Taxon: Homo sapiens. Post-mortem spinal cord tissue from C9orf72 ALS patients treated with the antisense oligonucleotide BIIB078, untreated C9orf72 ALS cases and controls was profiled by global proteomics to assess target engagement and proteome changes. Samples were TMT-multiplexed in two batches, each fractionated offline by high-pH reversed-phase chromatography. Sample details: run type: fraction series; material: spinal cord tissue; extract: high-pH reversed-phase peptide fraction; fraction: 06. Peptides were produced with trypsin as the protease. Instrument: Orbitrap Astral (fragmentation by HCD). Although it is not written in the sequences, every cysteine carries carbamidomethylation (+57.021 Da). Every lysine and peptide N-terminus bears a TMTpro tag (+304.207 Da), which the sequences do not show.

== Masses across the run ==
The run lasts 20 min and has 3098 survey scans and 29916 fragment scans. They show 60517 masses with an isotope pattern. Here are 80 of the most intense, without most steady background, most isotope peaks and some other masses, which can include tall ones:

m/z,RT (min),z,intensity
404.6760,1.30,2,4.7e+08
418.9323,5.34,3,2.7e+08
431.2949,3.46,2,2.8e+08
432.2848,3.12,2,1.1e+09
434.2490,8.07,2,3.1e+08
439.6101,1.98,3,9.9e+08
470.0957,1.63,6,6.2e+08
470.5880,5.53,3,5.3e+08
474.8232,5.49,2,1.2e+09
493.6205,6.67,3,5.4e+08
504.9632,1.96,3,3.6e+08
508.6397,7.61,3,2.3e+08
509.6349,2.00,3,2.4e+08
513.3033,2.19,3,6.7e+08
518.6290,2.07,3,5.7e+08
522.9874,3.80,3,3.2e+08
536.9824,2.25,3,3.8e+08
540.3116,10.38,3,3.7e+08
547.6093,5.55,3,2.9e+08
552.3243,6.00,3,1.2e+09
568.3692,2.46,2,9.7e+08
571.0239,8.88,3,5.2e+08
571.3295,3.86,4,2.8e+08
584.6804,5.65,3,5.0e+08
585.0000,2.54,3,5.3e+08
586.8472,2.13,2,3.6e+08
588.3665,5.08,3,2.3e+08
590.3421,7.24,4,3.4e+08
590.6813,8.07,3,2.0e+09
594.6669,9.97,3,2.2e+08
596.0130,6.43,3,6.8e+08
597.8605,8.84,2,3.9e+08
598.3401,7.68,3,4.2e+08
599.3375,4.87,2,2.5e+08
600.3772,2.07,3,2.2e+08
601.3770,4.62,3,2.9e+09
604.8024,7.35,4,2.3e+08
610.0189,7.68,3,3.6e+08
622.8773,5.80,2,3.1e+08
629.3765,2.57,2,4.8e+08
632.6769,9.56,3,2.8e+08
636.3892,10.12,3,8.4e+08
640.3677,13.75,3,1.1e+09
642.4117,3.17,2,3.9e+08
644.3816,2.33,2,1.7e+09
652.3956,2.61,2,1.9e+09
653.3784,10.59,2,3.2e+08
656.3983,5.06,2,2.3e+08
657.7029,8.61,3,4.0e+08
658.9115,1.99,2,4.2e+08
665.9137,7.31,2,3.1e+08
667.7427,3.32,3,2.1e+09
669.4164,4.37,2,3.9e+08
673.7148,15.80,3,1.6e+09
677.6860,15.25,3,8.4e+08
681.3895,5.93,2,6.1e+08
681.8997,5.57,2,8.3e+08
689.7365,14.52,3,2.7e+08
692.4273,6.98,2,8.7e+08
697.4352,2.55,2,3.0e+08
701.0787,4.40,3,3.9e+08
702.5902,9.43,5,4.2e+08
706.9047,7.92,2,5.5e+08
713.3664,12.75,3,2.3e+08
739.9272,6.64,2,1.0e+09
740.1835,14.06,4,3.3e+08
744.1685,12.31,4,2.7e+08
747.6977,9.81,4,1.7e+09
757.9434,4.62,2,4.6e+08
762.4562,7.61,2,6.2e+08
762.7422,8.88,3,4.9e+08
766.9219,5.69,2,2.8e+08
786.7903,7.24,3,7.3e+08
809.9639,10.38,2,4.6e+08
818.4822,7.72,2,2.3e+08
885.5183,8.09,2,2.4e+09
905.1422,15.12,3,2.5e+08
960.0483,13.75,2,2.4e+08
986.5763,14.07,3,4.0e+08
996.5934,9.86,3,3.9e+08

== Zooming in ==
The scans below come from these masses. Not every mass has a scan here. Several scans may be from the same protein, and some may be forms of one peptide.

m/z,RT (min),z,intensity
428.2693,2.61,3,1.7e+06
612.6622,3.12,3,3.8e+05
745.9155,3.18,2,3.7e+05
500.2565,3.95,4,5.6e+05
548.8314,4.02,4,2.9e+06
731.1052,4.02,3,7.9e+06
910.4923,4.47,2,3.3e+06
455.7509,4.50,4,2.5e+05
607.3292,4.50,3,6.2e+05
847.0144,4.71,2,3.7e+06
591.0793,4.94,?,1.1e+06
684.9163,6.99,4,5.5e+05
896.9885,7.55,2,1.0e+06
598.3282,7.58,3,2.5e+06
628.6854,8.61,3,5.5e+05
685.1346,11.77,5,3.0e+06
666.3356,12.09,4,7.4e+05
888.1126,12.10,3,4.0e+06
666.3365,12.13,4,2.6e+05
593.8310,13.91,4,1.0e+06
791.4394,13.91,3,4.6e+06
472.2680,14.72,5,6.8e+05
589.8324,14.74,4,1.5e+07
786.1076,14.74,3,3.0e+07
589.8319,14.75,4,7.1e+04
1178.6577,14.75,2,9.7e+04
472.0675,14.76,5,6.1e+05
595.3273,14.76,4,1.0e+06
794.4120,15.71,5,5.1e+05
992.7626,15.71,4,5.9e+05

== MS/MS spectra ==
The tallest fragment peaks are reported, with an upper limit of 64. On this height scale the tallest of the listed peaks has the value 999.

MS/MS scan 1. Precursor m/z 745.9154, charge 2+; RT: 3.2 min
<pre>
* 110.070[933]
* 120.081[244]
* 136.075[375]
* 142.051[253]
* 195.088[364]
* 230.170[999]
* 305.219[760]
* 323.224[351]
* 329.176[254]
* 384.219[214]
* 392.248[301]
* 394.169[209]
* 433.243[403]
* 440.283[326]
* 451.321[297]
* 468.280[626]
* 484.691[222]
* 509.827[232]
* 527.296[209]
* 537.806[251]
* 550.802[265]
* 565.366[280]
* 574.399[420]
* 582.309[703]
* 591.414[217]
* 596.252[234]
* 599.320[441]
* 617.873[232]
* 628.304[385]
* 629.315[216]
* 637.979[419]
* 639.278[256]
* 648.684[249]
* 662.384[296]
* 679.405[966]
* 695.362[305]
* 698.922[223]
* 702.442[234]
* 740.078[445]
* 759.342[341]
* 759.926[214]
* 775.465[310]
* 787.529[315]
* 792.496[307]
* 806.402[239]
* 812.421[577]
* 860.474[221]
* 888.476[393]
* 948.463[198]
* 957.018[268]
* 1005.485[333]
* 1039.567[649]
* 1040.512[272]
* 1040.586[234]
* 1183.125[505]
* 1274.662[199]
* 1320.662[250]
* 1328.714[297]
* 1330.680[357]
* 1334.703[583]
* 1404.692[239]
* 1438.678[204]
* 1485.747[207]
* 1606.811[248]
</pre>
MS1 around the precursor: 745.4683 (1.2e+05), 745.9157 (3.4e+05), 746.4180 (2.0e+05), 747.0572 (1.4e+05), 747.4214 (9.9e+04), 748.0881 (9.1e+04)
Proposed peptide: YCALNNK
How sure: high
Lower-ranked matches: none in contention
Ions assigned: 451.321 (y1); 565.366 (y2); 679.405 (y3); 792.496 (y4); 468.280 (b1); 628.304 (b2); 812.421 (b4); 1040.512 (b6); 662.384 (y3-NH3); 775.465 (y4-NH3); 440.283 (a1); 136.075 (immonium Y)

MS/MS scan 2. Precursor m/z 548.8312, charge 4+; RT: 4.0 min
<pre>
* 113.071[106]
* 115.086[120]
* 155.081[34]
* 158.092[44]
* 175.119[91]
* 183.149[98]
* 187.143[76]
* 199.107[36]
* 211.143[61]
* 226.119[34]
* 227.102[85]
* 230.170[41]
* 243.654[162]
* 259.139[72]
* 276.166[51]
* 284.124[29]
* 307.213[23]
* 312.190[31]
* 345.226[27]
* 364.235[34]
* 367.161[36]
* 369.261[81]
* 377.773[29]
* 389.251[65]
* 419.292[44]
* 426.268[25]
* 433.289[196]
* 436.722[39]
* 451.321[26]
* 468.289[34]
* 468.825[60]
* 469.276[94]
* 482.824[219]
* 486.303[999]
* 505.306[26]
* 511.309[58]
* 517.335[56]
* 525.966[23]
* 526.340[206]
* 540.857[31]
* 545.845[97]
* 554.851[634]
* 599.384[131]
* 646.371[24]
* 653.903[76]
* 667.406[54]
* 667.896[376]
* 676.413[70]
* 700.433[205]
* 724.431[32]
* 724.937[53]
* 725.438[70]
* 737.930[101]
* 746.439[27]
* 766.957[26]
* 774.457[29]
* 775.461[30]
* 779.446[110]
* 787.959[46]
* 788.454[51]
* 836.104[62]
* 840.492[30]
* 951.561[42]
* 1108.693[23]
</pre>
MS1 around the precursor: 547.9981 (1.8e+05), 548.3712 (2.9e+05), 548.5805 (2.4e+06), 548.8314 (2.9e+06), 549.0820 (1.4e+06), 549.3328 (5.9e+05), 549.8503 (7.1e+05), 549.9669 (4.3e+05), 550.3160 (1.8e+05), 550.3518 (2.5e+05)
Proposed peptide: KQVSGPERTIPITR isolated at M+2
How sure: fairly high
Lower-ranked matches: none in contention
Ions assigned: 175.119 (y1); 276.166 (y2); 389.251 (y3); 486.303 (y4); 243.654 (y4++); 599.384 (y5); 700.433 (y6); 369.261 (b1++); 433.289 (b2++); 482.824 (b3++); 526.340 (b4++); 1108.693 (b5); 554.851 (b5++); 667.896 (b7++); 158.092 (y1-NH3); 259.139 (y2-NH3); 468.289 (y4-H2O); 469.276 (y4-NH3); 517.335 (b4-H2O++); 545.845 (b5-H2O++); 787.959 (b9-NH3++); 155.081 (int GP); 183.149 (int IP-CO); 199.107 (int PE-CO); 211.143 (int IP); 227.102 (int PE); 284.124 (int GPE); 312.190 (int TIP); 788.454 (b9-NH3++ isotope)

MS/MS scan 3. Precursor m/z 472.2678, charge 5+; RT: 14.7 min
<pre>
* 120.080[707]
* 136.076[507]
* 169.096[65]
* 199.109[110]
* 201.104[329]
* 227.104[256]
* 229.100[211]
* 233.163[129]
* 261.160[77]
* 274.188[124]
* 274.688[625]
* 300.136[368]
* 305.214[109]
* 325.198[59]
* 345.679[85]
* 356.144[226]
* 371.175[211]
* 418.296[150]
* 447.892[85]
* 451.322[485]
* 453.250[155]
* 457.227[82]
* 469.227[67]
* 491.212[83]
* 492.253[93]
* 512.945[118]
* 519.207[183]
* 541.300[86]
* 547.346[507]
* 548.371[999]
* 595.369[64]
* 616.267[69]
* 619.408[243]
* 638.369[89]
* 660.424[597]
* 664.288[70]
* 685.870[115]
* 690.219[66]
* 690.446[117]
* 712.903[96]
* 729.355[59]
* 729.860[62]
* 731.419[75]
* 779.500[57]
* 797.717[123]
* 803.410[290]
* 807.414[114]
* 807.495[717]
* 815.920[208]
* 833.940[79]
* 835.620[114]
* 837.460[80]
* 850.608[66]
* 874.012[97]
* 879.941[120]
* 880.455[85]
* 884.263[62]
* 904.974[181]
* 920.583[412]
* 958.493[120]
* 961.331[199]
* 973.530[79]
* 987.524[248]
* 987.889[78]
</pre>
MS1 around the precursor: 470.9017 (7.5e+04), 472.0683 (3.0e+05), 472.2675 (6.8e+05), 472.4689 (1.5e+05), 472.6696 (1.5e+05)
Proposed peptide: LELFLPEEYPMAAPK isolated at M+1
How sure: high
Lower-ranked matches: none in contention
Ions assigned: 451.322 (y1); 548.371 (y2); 274.688 (y2++); 619.408 (y3); 690.446 (y4); 541.300 (y7++); 418.296 (b1); 547.346 (b2); 660.424 (b3); 807.495 (b4); 920.583 (b5); 779.500 (a4); 169.096 (int AP); 199.109 (int PE-CO); 201.104 (int PM-CO); 227.104 (int PE); 229.100 (int PM); 233.163 (int LF-CO); 261.160 (int LF); 300.136 (int PMA); 356.144 (int PEE); 371.175 (int PMAA); 469.227 (int LPEE); 519.207 (int PEEY); 120.080 (immonium F); 136.076 (immonium Y); 305.214 (intact tag)

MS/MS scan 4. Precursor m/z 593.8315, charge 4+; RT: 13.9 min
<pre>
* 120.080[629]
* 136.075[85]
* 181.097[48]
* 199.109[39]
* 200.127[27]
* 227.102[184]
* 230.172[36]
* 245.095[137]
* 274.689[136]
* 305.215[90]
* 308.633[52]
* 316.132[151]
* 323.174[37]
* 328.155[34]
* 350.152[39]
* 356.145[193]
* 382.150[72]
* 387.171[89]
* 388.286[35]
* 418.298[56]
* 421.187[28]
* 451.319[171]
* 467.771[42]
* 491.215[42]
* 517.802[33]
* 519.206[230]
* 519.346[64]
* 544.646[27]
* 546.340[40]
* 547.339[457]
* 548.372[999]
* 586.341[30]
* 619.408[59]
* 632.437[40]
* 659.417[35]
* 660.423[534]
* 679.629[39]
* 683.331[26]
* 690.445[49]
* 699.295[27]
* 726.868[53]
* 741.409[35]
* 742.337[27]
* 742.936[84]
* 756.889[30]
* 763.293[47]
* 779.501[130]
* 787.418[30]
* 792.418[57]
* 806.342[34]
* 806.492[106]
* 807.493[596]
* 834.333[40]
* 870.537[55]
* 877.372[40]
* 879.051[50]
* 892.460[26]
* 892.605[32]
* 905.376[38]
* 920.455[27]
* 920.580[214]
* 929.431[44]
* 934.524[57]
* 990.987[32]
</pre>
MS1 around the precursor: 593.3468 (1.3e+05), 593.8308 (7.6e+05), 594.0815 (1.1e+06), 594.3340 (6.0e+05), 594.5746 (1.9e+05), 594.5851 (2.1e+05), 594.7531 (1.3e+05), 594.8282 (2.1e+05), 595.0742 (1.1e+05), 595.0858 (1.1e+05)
Proposed peptide: LELFLPEEYPM[Oxidation]AAPK
How sure: high
Lower-ranked matches: none in contention
Ions assigned: 451.319 (y1); 548.372 (y2); 274.689 (y2++); 619.408 (y3); 690.445 (y4); 934.524 (y6); 467.771 (y6++); 726.868 (y10++); 418.298 (b1); 547.339 (b2); 660.423 (b3); 807.493 (b4); 920.580 (b5); 870.537 (y6-CH4SO); 519.346 (a2); 779.501 (a4); 199.109 (int PE-CO); 227.102 (int PE); 245.095 (int PM[Oxidation]); 316.132 (int PM[Oxidation]A); 356.145 (int PEE); 387.171 (int PM[Oxidation]AA); 519.206 (int PEEY); 763.293 (int PEEYPM[Oxidation]); 120.080 (immonium F); 136.075 (immonium Y); 305.215 (intact tag)

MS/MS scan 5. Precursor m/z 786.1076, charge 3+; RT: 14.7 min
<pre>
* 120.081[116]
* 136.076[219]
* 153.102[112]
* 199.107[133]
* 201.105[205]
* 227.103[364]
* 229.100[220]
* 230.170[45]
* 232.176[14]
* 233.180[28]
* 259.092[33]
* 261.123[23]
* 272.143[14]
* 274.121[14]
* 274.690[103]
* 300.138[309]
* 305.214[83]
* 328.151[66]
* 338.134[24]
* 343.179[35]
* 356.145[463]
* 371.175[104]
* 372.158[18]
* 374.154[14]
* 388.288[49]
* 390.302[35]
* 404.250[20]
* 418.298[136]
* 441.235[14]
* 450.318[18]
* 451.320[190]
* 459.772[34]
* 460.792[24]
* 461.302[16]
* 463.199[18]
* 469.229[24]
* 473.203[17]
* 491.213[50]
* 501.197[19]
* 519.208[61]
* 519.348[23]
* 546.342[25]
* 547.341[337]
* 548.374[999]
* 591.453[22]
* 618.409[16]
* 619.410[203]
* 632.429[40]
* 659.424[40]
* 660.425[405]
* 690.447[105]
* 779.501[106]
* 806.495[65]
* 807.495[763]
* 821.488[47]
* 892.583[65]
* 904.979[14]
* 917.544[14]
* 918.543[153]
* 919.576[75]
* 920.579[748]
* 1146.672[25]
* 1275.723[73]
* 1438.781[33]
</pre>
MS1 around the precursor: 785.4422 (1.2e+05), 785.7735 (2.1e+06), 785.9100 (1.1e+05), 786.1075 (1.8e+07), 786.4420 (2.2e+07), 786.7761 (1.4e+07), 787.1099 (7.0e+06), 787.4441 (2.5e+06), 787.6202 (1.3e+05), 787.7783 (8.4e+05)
Against scan 4, this peptide measures about 16.00 Da lighter. The peaks in common include scan 4's b3, b4, b5, y1, y2, y2++, y3 and y4. Shifted by that mass, divided by the ion's charge: scan 4's y6 to 918.543, y6++ to 459.772.
Proposed peptide: LELFLPEEYPMAAPK
How sure: high
Lower-ranked matches: none in contention
Ions assigned: 451.320 (y1); 548.374 (y2); 274.690 (y2++); 619.410 (y3); 690.447 (y4); 821.488 (y5); 918.543 (y6); 459.772 (y6++); 418.298 (b1); 547.341 (b2); 660.425 (b3); 807.495 (b4); 920.579 (b5); 1146.672 (b7); 1275.723 (b8); 1438.781 (b9); 390.302 (a1); 519.348 (a2); 632.429 (a3); 779.501 (a4); 892.583 (a5); 199.107 (int PE-CO); 201.105 (int PM-CO); 227.103 (int PE); 229.100 (int PM); 259.092 (int EE); 261.123 (int YP); 274.121 (int MAA); 300.138 (int PMA); 338.134 (int PEE-H2O); 356.145 (int PEE); 371.175 (int PMAA); 463.199 (int YPMA); 469.229 (int LPEE); 519.208 (int PEEY); 120.081 (immonium F); 136.076 (immonium Y); 305.214 (intact tag)

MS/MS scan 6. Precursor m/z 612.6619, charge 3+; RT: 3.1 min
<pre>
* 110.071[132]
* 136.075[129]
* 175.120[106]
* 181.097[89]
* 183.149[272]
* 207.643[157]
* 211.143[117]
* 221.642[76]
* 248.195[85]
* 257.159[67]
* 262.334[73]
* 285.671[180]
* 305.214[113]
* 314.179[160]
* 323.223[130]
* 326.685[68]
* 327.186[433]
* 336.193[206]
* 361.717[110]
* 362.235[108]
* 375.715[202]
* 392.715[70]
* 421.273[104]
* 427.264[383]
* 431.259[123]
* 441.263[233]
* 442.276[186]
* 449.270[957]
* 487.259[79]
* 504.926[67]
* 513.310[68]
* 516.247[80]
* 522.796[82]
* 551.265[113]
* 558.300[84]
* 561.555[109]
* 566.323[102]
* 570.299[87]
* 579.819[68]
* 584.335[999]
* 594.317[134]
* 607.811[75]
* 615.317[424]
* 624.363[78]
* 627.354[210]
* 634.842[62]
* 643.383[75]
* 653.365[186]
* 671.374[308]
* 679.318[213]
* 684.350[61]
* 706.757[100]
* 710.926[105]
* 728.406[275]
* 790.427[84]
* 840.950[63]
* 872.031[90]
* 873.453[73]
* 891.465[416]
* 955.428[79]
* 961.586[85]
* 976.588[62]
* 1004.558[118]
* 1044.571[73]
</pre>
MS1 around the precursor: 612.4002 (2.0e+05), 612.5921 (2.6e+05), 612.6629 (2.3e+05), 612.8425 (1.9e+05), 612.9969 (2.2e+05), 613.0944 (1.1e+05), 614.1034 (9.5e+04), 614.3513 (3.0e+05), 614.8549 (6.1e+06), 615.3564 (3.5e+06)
Proposed peptide: HAGTPLYLGATAGM[Oxidation]R
How sure: high
Lower-ranked matches: none in contention
Ions assigned: 175.120 (y1); 551.265 (y5); 679.318 (y7); 442.276 (b1); 221.642 (b1++); 513.310 (b2); 257.159 (b2++); 285.671 (b3++); 671.374 (b4); 336.193 (b4++); 441.263 (b6++); 1044.571 (b7); 522.796 (b7++); 487.259 (y5-CH4SO); 558.300 (y6-CH4SO); 728.406 (y8-CH4SO); 891.465 (y9-CH4SO); 1004.558 (y10-CH4SO); 653.365 (b4-H2O); 327.186 (b4-H2O++); 375.715 (b5-H2O++); 643.383 (a4); 110.071 (immonium H); 136.075 (immonium Y); 305.214 (intact tag)

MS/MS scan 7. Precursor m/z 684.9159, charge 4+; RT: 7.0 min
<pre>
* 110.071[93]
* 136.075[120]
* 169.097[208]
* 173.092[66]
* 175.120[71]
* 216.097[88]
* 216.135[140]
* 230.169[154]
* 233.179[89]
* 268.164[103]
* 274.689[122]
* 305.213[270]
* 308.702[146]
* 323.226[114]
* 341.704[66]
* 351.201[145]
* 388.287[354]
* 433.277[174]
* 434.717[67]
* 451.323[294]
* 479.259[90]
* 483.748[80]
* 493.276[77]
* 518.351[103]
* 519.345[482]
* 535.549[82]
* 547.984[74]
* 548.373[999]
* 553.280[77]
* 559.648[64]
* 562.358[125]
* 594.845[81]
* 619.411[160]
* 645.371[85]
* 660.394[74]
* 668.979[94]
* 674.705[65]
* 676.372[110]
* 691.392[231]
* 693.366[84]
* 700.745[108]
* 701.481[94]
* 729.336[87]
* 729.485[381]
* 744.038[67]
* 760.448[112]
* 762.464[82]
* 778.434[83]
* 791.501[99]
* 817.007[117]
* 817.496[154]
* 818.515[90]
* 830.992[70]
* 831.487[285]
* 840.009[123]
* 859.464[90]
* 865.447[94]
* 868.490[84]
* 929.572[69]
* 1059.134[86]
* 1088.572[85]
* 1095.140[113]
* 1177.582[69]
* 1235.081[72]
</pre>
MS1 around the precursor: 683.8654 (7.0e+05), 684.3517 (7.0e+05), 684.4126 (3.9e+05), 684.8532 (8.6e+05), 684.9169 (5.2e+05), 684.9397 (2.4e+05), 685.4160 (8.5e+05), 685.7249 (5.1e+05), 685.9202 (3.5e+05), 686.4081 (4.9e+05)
Proposed peptide: TIPITREEKPAVTAAPK isolated at M+2
How sure: low
Lower-ranked matches: none in contention
Ions assigned: 451.323 (y1); 548.373 (y2); 274.689 (y2++); 619.411 (y3); 791.501 (y5); 519.345 (b2); 729.485 (b4); 268.164 (int PAV); 691.392 (int EEK); 305.213 (intact tag)

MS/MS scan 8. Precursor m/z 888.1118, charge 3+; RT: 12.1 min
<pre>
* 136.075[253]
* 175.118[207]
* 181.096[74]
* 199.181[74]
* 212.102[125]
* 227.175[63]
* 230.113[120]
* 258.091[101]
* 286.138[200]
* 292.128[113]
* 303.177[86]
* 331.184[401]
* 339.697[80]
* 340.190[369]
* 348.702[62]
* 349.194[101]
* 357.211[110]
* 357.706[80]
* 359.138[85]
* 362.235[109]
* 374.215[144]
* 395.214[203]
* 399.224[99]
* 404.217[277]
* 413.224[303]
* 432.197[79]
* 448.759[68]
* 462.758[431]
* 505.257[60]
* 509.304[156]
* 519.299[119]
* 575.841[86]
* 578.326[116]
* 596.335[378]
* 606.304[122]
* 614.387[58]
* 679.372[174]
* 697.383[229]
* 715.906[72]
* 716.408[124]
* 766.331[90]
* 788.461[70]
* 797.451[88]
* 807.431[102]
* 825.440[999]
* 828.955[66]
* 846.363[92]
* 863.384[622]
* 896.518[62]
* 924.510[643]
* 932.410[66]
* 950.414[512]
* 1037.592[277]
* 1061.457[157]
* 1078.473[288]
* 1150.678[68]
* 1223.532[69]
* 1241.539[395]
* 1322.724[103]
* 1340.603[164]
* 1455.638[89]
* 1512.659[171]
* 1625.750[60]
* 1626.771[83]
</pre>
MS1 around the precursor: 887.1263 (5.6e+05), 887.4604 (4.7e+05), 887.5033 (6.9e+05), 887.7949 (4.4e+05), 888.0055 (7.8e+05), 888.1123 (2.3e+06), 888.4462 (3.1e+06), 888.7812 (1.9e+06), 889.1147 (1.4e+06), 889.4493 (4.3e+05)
Proposed peptide: GFSTQVLLGDVYQSPCTMAQR
How sure: high
Lower-ranked matches: none in contention
Ions assigned: 175.118 (y1); 303.177 (y2); 374.215 (y3); 505.257 (y4); 606.304 (y5); 766.331 (y6); 863.384 (y7); 432.197 (y7++); 950.414 (y8); 1078.473 (y9); 1241.539 (y10); 1340.603 (y11); 1455.638 (y12); 1512.659 (y13); 1625.750 (y14); 362.235 (b1); 509.304 (b2); 596.335 (b3); 697.383 (b4); 825.440 (b5); 924.510 (b6); 1037.592 (b7); 1150.678 (b8); 1322.724 (b10); 846.363 (y7-NH3); 932.410 (y8-H2O); 1061.457 (y9-NH3); 1223.532 (y10-H2O); 578.326 (b3-H2O); 679.372 (b4-H2O); 807.431 (b5-H2O); 797.451 (a5); 896.518 (a6); 199.181 (int LL-CO); 212.102 (int TQ-H2O); 227.175 (int LL); 230.113 (int TQ); 258.091 (int PC); 286.138 (int LGD); 292.128 (int YQ); 359.138 (int PCT); 399.224 (int LLGD); 136.075 (immonium Y)

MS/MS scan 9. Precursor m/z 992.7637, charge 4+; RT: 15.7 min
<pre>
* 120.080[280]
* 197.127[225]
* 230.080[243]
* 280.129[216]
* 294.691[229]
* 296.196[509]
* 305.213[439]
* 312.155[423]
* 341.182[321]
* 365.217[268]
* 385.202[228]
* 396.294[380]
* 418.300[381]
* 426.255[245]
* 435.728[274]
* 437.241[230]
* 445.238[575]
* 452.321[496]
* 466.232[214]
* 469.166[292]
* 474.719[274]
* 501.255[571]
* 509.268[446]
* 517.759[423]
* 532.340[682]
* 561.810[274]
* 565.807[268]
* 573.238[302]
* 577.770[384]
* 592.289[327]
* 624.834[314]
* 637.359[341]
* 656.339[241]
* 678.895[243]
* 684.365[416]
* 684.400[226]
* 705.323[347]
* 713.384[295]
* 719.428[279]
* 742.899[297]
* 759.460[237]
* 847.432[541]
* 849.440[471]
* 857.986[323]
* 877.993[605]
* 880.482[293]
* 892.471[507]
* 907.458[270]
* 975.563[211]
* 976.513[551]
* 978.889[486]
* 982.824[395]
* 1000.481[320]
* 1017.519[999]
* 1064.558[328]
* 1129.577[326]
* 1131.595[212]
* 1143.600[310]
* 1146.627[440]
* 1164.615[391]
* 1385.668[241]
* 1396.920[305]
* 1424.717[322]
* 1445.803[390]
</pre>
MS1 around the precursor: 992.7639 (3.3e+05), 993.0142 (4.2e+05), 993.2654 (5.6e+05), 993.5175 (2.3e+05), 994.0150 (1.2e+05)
Proposed peptide: LNQNDQLLSVPDVINCLTTTYDGLEQMHK
How sure: fairly high
Lower-ranked matches: none in contention
Ions assigned: 294.691 (y2++); 719.428 (y3); 976.513 (y5); 1146.627 (y7); 1424.717 (y9); 509.268 (y10+++); 418.300 (b1); 532.340 (b2); 1017.519 (b6); 305.213 (intact tag)

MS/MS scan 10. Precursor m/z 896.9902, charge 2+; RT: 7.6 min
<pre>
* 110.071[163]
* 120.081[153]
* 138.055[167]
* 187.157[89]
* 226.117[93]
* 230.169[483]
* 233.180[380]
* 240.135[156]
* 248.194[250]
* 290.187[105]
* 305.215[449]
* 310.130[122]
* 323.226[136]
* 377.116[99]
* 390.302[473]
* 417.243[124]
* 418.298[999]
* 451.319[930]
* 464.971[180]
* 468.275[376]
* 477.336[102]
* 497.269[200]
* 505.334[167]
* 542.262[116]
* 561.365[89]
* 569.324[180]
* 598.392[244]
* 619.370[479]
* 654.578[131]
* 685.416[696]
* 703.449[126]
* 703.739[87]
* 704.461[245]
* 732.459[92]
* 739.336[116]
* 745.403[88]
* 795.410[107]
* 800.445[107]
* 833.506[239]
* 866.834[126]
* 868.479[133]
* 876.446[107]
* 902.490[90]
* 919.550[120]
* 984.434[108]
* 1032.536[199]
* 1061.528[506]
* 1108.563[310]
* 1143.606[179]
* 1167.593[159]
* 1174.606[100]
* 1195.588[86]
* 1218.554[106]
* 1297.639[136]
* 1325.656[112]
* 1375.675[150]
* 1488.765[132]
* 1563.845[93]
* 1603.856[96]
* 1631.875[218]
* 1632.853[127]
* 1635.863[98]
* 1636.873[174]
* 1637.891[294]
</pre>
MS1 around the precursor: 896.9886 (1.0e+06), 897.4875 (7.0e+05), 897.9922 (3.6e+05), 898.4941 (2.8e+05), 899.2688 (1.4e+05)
Proposed peptide: ISNITCDSFK
How sure: high
Lower-ranked matches: none in contention
Ions assigned: 451.319 (y1); 598.392 (y2); 685.416 (y3); 800.445 (y4); 1061.528 (y6); 1174.606 (y7); 1375.675 (y9); 418.298 (b1); 505.334 (b2); 619.370 (b3); 732.459 (b4); 833.506 (b5); 1108.563 (b7); 1195.588 (b8); 1325.656 (b9-NH3); 390.302 (a1); 477.336 (a2); 704.461 (a4); 1167.593 (a8); 120.081 (immonium F); 305.215 (intact tag)

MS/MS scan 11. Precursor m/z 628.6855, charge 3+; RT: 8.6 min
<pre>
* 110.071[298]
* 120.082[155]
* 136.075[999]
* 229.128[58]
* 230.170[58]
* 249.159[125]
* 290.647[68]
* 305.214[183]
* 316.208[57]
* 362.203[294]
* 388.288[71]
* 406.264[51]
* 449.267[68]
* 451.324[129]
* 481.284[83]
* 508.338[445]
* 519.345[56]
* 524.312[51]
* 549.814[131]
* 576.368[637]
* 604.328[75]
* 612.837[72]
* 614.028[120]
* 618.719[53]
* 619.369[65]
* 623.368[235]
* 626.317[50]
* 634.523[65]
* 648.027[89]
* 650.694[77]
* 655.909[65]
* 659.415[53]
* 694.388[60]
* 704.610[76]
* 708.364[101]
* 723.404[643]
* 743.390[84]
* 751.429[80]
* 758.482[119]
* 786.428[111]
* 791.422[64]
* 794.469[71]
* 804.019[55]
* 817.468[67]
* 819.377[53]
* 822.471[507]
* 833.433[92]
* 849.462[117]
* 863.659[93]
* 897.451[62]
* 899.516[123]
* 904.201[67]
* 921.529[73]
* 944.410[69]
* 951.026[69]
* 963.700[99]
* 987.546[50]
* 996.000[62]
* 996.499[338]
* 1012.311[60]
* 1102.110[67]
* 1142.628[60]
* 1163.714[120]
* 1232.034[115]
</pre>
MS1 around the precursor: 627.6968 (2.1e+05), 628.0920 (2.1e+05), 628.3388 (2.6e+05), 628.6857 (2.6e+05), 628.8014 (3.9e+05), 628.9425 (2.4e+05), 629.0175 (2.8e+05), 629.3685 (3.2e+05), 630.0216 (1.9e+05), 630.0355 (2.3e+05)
Proposed peptide: TLGM[Oxidation]VYIYDGK
How sure: high
Lower-ranked matches: none in contention
Ions assigned: 451.324 (y1); 508.338 (y2); 623.368 (y3); 786.428 (y4); 899.516 (y5); 406.264 (b1); 519.345 (b2); 576.368 (b3); 723.404 (b4); 822.471 (b5); 136.075 (immonium Y); 305.214 (intact tag)

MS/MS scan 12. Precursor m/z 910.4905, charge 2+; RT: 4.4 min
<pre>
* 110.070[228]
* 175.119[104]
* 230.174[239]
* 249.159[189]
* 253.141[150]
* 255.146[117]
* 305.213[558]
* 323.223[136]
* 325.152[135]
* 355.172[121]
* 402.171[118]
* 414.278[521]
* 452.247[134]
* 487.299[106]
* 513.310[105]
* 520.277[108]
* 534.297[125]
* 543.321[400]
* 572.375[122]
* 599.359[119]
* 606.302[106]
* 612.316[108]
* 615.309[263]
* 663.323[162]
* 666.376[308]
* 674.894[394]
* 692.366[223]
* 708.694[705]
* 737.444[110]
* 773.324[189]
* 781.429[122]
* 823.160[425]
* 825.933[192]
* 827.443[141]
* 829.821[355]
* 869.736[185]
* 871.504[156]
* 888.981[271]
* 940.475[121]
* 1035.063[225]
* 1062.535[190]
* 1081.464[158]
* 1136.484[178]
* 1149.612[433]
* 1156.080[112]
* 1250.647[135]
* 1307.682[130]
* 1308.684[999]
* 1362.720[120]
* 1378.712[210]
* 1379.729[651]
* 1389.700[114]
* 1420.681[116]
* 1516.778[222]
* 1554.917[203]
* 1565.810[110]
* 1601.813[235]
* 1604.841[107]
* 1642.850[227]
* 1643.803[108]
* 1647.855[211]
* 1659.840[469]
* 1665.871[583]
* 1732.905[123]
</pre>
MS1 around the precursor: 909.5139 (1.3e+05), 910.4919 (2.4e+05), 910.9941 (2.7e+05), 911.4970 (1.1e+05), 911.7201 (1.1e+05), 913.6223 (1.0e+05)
Compared with scan 6, this peptide measures about 16.00 Da lighter. The peaks in common include scan 6's b2 and y1. Moved by the same mass: that scan's y7 to 663.323.
Proposed peptide: HAGTPLYLGATAGMR
How sure: fairly high
Lower-ranked matches: none in contention
Ions assigned: 175.119 (y1); 606.302 (y6); 663.323 (y7); 1149.612 (y11); 1250.647 (y12); 1307.682 (y13); 1378.712 (y14); 513.310 (b2); 414.278 (a1); 110.070 (immonium H); 305.213 (intact tag)

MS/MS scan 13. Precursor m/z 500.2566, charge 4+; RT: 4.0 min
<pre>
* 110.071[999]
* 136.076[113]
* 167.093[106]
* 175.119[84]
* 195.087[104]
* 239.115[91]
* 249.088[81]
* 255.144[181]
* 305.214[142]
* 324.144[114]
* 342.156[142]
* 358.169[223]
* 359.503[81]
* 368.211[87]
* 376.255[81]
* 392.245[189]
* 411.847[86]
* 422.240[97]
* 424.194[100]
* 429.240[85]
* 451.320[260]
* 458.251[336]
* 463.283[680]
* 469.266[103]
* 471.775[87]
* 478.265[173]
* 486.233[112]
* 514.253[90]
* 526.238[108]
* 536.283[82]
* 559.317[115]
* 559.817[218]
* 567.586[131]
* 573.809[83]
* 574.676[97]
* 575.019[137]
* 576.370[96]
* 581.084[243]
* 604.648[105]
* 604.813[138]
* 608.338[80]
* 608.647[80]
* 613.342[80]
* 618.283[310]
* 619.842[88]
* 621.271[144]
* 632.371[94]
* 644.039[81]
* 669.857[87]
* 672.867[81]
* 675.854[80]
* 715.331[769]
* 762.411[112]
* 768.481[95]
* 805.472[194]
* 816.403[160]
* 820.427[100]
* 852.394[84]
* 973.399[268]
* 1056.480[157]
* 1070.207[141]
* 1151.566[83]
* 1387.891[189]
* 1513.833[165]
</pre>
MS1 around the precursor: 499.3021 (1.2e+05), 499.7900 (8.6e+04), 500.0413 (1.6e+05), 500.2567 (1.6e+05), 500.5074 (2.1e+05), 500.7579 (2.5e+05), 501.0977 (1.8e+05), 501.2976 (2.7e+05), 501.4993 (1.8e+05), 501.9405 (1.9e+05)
Proposed peptide: SALQTHGFHPCWPR
How sure: high
Lower-ranked matches: none in contention
Ions assigned: 175.119 (y1); 458.251 (y3); 618.283 (y4); 715.331 (y5); 358.169 (y5++); 852.394 (y6); 1056.480 (y8); 392.245 (b1); 463.283 (b2); 576.370 (b3); 805.472 (b5); 471.775 (b6++); 573.809 (b8++); 514.253 (b11+++); 608.647 (b13+++); 255.144 (y2-NH3); 167.093 (int HG-CO); 195.087 (int HG); 239.115 (int TH); 342.156 (int HGF); 424.194 (int QTHG); 110.071 (immonium H); 305.214 (intact tag)

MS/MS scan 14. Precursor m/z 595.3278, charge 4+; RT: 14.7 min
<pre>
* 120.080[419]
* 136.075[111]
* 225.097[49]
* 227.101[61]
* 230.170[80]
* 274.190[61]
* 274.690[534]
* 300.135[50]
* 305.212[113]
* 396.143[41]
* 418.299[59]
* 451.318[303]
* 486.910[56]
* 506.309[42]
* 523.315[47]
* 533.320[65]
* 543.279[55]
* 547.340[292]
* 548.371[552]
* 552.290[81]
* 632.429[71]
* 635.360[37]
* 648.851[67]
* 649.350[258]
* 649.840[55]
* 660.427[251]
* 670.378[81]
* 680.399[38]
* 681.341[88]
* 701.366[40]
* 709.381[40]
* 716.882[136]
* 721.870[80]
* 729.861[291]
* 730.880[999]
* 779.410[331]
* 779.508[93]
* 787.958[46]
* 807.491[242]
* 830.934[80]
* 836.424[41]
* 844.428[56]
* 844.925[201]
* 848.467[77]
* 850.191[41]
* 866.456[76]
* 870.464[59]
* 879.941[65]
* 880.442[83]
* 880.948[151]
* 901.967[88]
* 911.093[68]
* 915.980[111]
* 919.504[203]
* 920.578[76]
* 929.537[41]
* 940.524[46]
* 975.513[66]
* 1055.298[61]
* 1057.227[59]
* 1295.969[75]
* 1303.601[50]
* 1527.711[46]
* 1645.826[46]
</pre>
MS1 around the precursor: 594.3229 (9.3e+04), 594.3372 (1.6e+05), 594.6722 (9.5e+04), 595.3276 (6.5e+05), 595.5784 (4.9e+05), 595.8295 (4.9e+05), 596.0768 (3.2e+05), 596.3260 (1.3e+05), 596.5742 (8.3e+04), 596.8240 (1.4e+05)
Proposed peptide: not identified

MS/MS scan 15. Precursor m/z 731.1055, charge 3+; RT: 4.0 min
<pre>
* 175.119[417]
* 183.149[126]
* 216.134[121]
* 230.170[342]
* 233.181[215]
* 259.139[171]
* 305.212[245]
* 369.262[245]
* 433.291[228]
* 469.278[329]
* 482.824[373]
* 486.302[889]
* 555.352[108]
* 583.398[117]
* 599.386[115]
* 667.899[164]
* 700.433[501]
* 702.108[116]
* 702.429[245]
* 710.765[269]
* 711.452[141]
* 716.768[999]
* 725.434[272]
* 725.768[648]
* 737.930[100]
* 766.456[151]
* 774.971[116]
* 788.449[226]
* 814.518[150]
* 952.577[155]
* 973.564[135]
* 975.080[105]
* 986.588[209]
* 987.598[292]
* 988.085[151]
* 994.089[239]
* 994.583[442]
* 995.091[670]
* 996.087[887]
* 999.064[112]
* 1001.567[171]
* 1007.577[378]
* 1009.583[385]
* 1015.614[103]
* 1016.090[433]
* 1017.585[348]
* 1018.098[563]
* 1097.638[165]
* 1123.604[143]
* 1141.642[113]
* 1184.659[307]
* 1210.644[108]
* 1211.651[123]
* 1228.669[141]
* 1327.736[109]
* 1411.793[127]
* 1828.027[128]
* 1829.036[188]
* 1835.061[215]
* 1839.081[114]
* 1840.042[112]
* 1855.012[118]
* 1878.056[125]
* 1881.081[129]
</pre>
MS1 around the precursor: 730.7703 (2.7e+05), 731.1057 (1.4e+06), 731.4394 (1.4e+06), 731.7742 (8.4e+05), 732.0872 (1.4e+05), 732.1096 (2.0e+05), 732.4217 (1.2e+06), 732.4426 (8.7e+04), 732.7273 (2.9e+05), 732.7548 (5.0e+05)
Proposed peptide: KQVSGPER[Deamidated]TIPITR
How sure: medium
Lower-ranked matches: none in contention
Ions assigned: 175.119 (y1); 486.302 (y4); 599.386 (y5); 700.433 (y6); 369.262 (b1++); 433.291 (b2++); 482.824 (b3++); 667.899 (b7++); 259.139 (y2-NH3); 469.278 (y4-NH3); 1123.604 (y10-NH3); 1210.644 (y11-NH3); 737.930 (b8-NH3++); 788.449 (b9-NH3++); 725.434 (prec-NH3+++); 305.212 (intact tag); 725.768 (prec-NH3+++ isotope); 1211.651 (y11-NH3 isotope)

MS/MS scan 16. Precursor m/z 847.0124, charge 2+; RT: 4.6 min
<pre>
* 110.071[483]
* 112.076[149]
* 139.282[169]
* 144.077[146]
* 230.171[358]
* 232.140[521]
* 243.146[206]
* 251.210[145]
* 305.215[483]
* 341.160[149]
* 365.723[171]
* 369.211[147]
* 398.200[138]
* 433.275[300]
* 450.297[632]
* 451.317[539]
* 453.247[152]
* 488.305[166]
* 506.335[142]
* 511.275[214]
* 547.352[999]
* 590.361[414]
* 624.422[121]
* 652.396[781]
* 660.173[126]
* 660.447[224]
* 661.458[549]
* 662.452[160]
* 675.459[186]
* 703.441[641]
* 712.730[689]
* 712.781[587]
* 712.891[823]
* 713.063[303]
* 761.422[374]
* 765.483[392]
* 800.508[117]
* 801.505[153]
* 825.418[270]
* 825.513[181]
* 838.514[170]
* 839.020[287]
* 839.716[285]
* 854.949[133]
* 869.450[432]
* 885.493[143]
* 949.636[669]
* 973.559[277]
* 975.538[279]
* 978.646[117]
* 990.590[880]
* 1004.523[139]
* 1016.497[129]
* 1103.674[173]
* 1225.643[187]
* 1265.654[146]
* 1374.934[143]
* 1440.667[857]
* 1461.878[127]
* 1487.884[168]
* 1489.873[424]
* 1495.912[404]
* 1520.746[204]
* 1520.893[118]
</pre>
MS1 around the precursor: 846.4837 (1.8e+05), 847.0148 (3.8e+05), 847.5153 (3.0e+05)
Proposed peptide: QR[Deamidated]LPQLNSK
How sure: fairly high
Lower-ranked matches: none in contention
Ions assigned: 451.317 (y1); 652.396 (y3); 765.483 (y4); 990.590 (y6); 1103.674 (y7); 433.275 (b1); 590.361 (b2); 703.441 (b3); 800.508 (b4); 973.559 (y6-NH3); 675.459 (a3); 838.514 (prec-NH3++); 453.247 (int PQLN); 305.215 (intact tag); 839.020 (prec-NH3++ isotope)

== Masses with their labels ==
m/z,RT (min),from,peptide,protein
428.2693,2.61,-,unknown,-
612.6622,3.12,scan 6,HAGTPLYLGATAGM[Oxidation]R,ENTPD2
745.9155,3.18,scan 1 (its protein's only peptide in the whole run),YCALNNK,GIMAP4 (rests on one peptide)
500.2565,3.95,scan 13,SALQTHGFHPCWPR,ENTPD2
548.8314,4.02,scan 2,KQVSGPERTIPITR isolated at M+2,CRYAB
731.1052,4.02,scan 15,KQVSGPER[Deamidated]TIPITR (uncertain),"CRYAB, if the peptide is right"
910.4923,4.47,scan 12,HAGTPLYLGATAGMR,ENTPD2
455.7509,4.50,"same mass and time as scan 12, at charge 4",HAGTPLYLGATAGMR,ENTPD2
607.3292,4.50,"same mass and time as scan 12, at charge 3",HAGTPLYLGATAGMR,ENTPD2
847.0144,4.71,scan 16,QR[Deamidated]LPQLNSK,PHYHIPL
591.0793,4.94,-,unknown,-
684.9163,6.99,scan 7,TIPITREEKPAVTAAPK isolated at M+2 (uncertain),"CRYAB, if the peptide is right"
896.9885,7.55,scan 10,ISNITCDSFK,PHYHIPL
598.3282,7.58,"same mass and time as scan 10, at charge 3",ISNITCDSFK,PHYHIPL
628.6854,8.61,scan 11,TLGM[Oxidation]VYIYDGK,ITGAV
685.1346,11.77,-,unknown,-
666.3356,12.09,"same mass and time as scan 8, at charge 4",GFSTQVLLGDVYQSPCTMAQR,ENTPD2
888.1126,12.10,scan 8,GFSTQVLLGDVYQSPCTMAQR,ENTPD2
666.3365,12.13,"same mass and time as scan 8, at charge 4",GFSTQVLLGDVYQSPCTMAQR,ENTPD2
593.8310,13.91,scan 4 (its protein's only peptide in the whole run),LELFLPEEYPM[Oxidation]AAPK,UBE2N (rests on one peptide)
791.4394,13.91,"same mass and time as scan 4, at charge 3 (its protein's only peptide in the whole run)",LELFLPEEYPM[Oxidation]AAPK,UBE2N (rests on one peptide)
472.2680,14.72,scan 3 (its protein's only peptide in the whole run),LELFLPEEYPMAAPK isolated at M+1,UBE2N (rests on one peptide)
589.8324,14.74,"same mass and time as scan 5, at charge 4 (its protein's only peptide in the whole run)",LELFLPEEYPMAAPK,UBE2N (rests on one peptide)
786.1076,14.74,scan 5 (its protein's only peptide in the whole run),LELFLPEEYPMAAPK,UBE2N (rests on one peptide)
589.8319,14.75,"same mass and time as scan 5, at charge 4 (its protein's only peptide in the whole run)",LELFLPEEYPMAAPK,UBE2N (rests on one peptide)
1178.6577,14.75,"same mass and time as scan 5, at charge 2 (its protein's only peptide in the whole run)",LELFLPEEYPMAAPK,UBE2N (rests on one peptide)
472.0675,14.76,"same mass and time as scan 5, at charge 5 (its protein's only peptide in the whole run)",LELFLPEEYPMAAPK,UBE2N (rests on one peptide)
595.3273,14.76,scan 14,unknown,-
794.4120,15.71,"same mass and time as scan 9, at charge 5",LNQNDQLLSVPDVINCLTTTYDGLEQMHK,UTRN
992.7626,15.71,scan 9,LNQNDQLLSVPDVINCLTTTYDGLEQMHK,UTRN

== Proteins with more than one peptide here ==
- Scans 6, 8, 12 and 13: 3 peptides of Ectonucleoside triphosphate diphosphohydrolase 2 (ENTPD2, Q9Y5L3). These scans cover residues 112-126 and 255-289 of its 495 residues.
- Scans 10 and 16: 2 peptides of Phytanoyl-CoA hydroxylase-interacting protein-like (PHYHIPL, Q96FC7). These scans cover residues 58-67 and 298-306 of its 376 residues.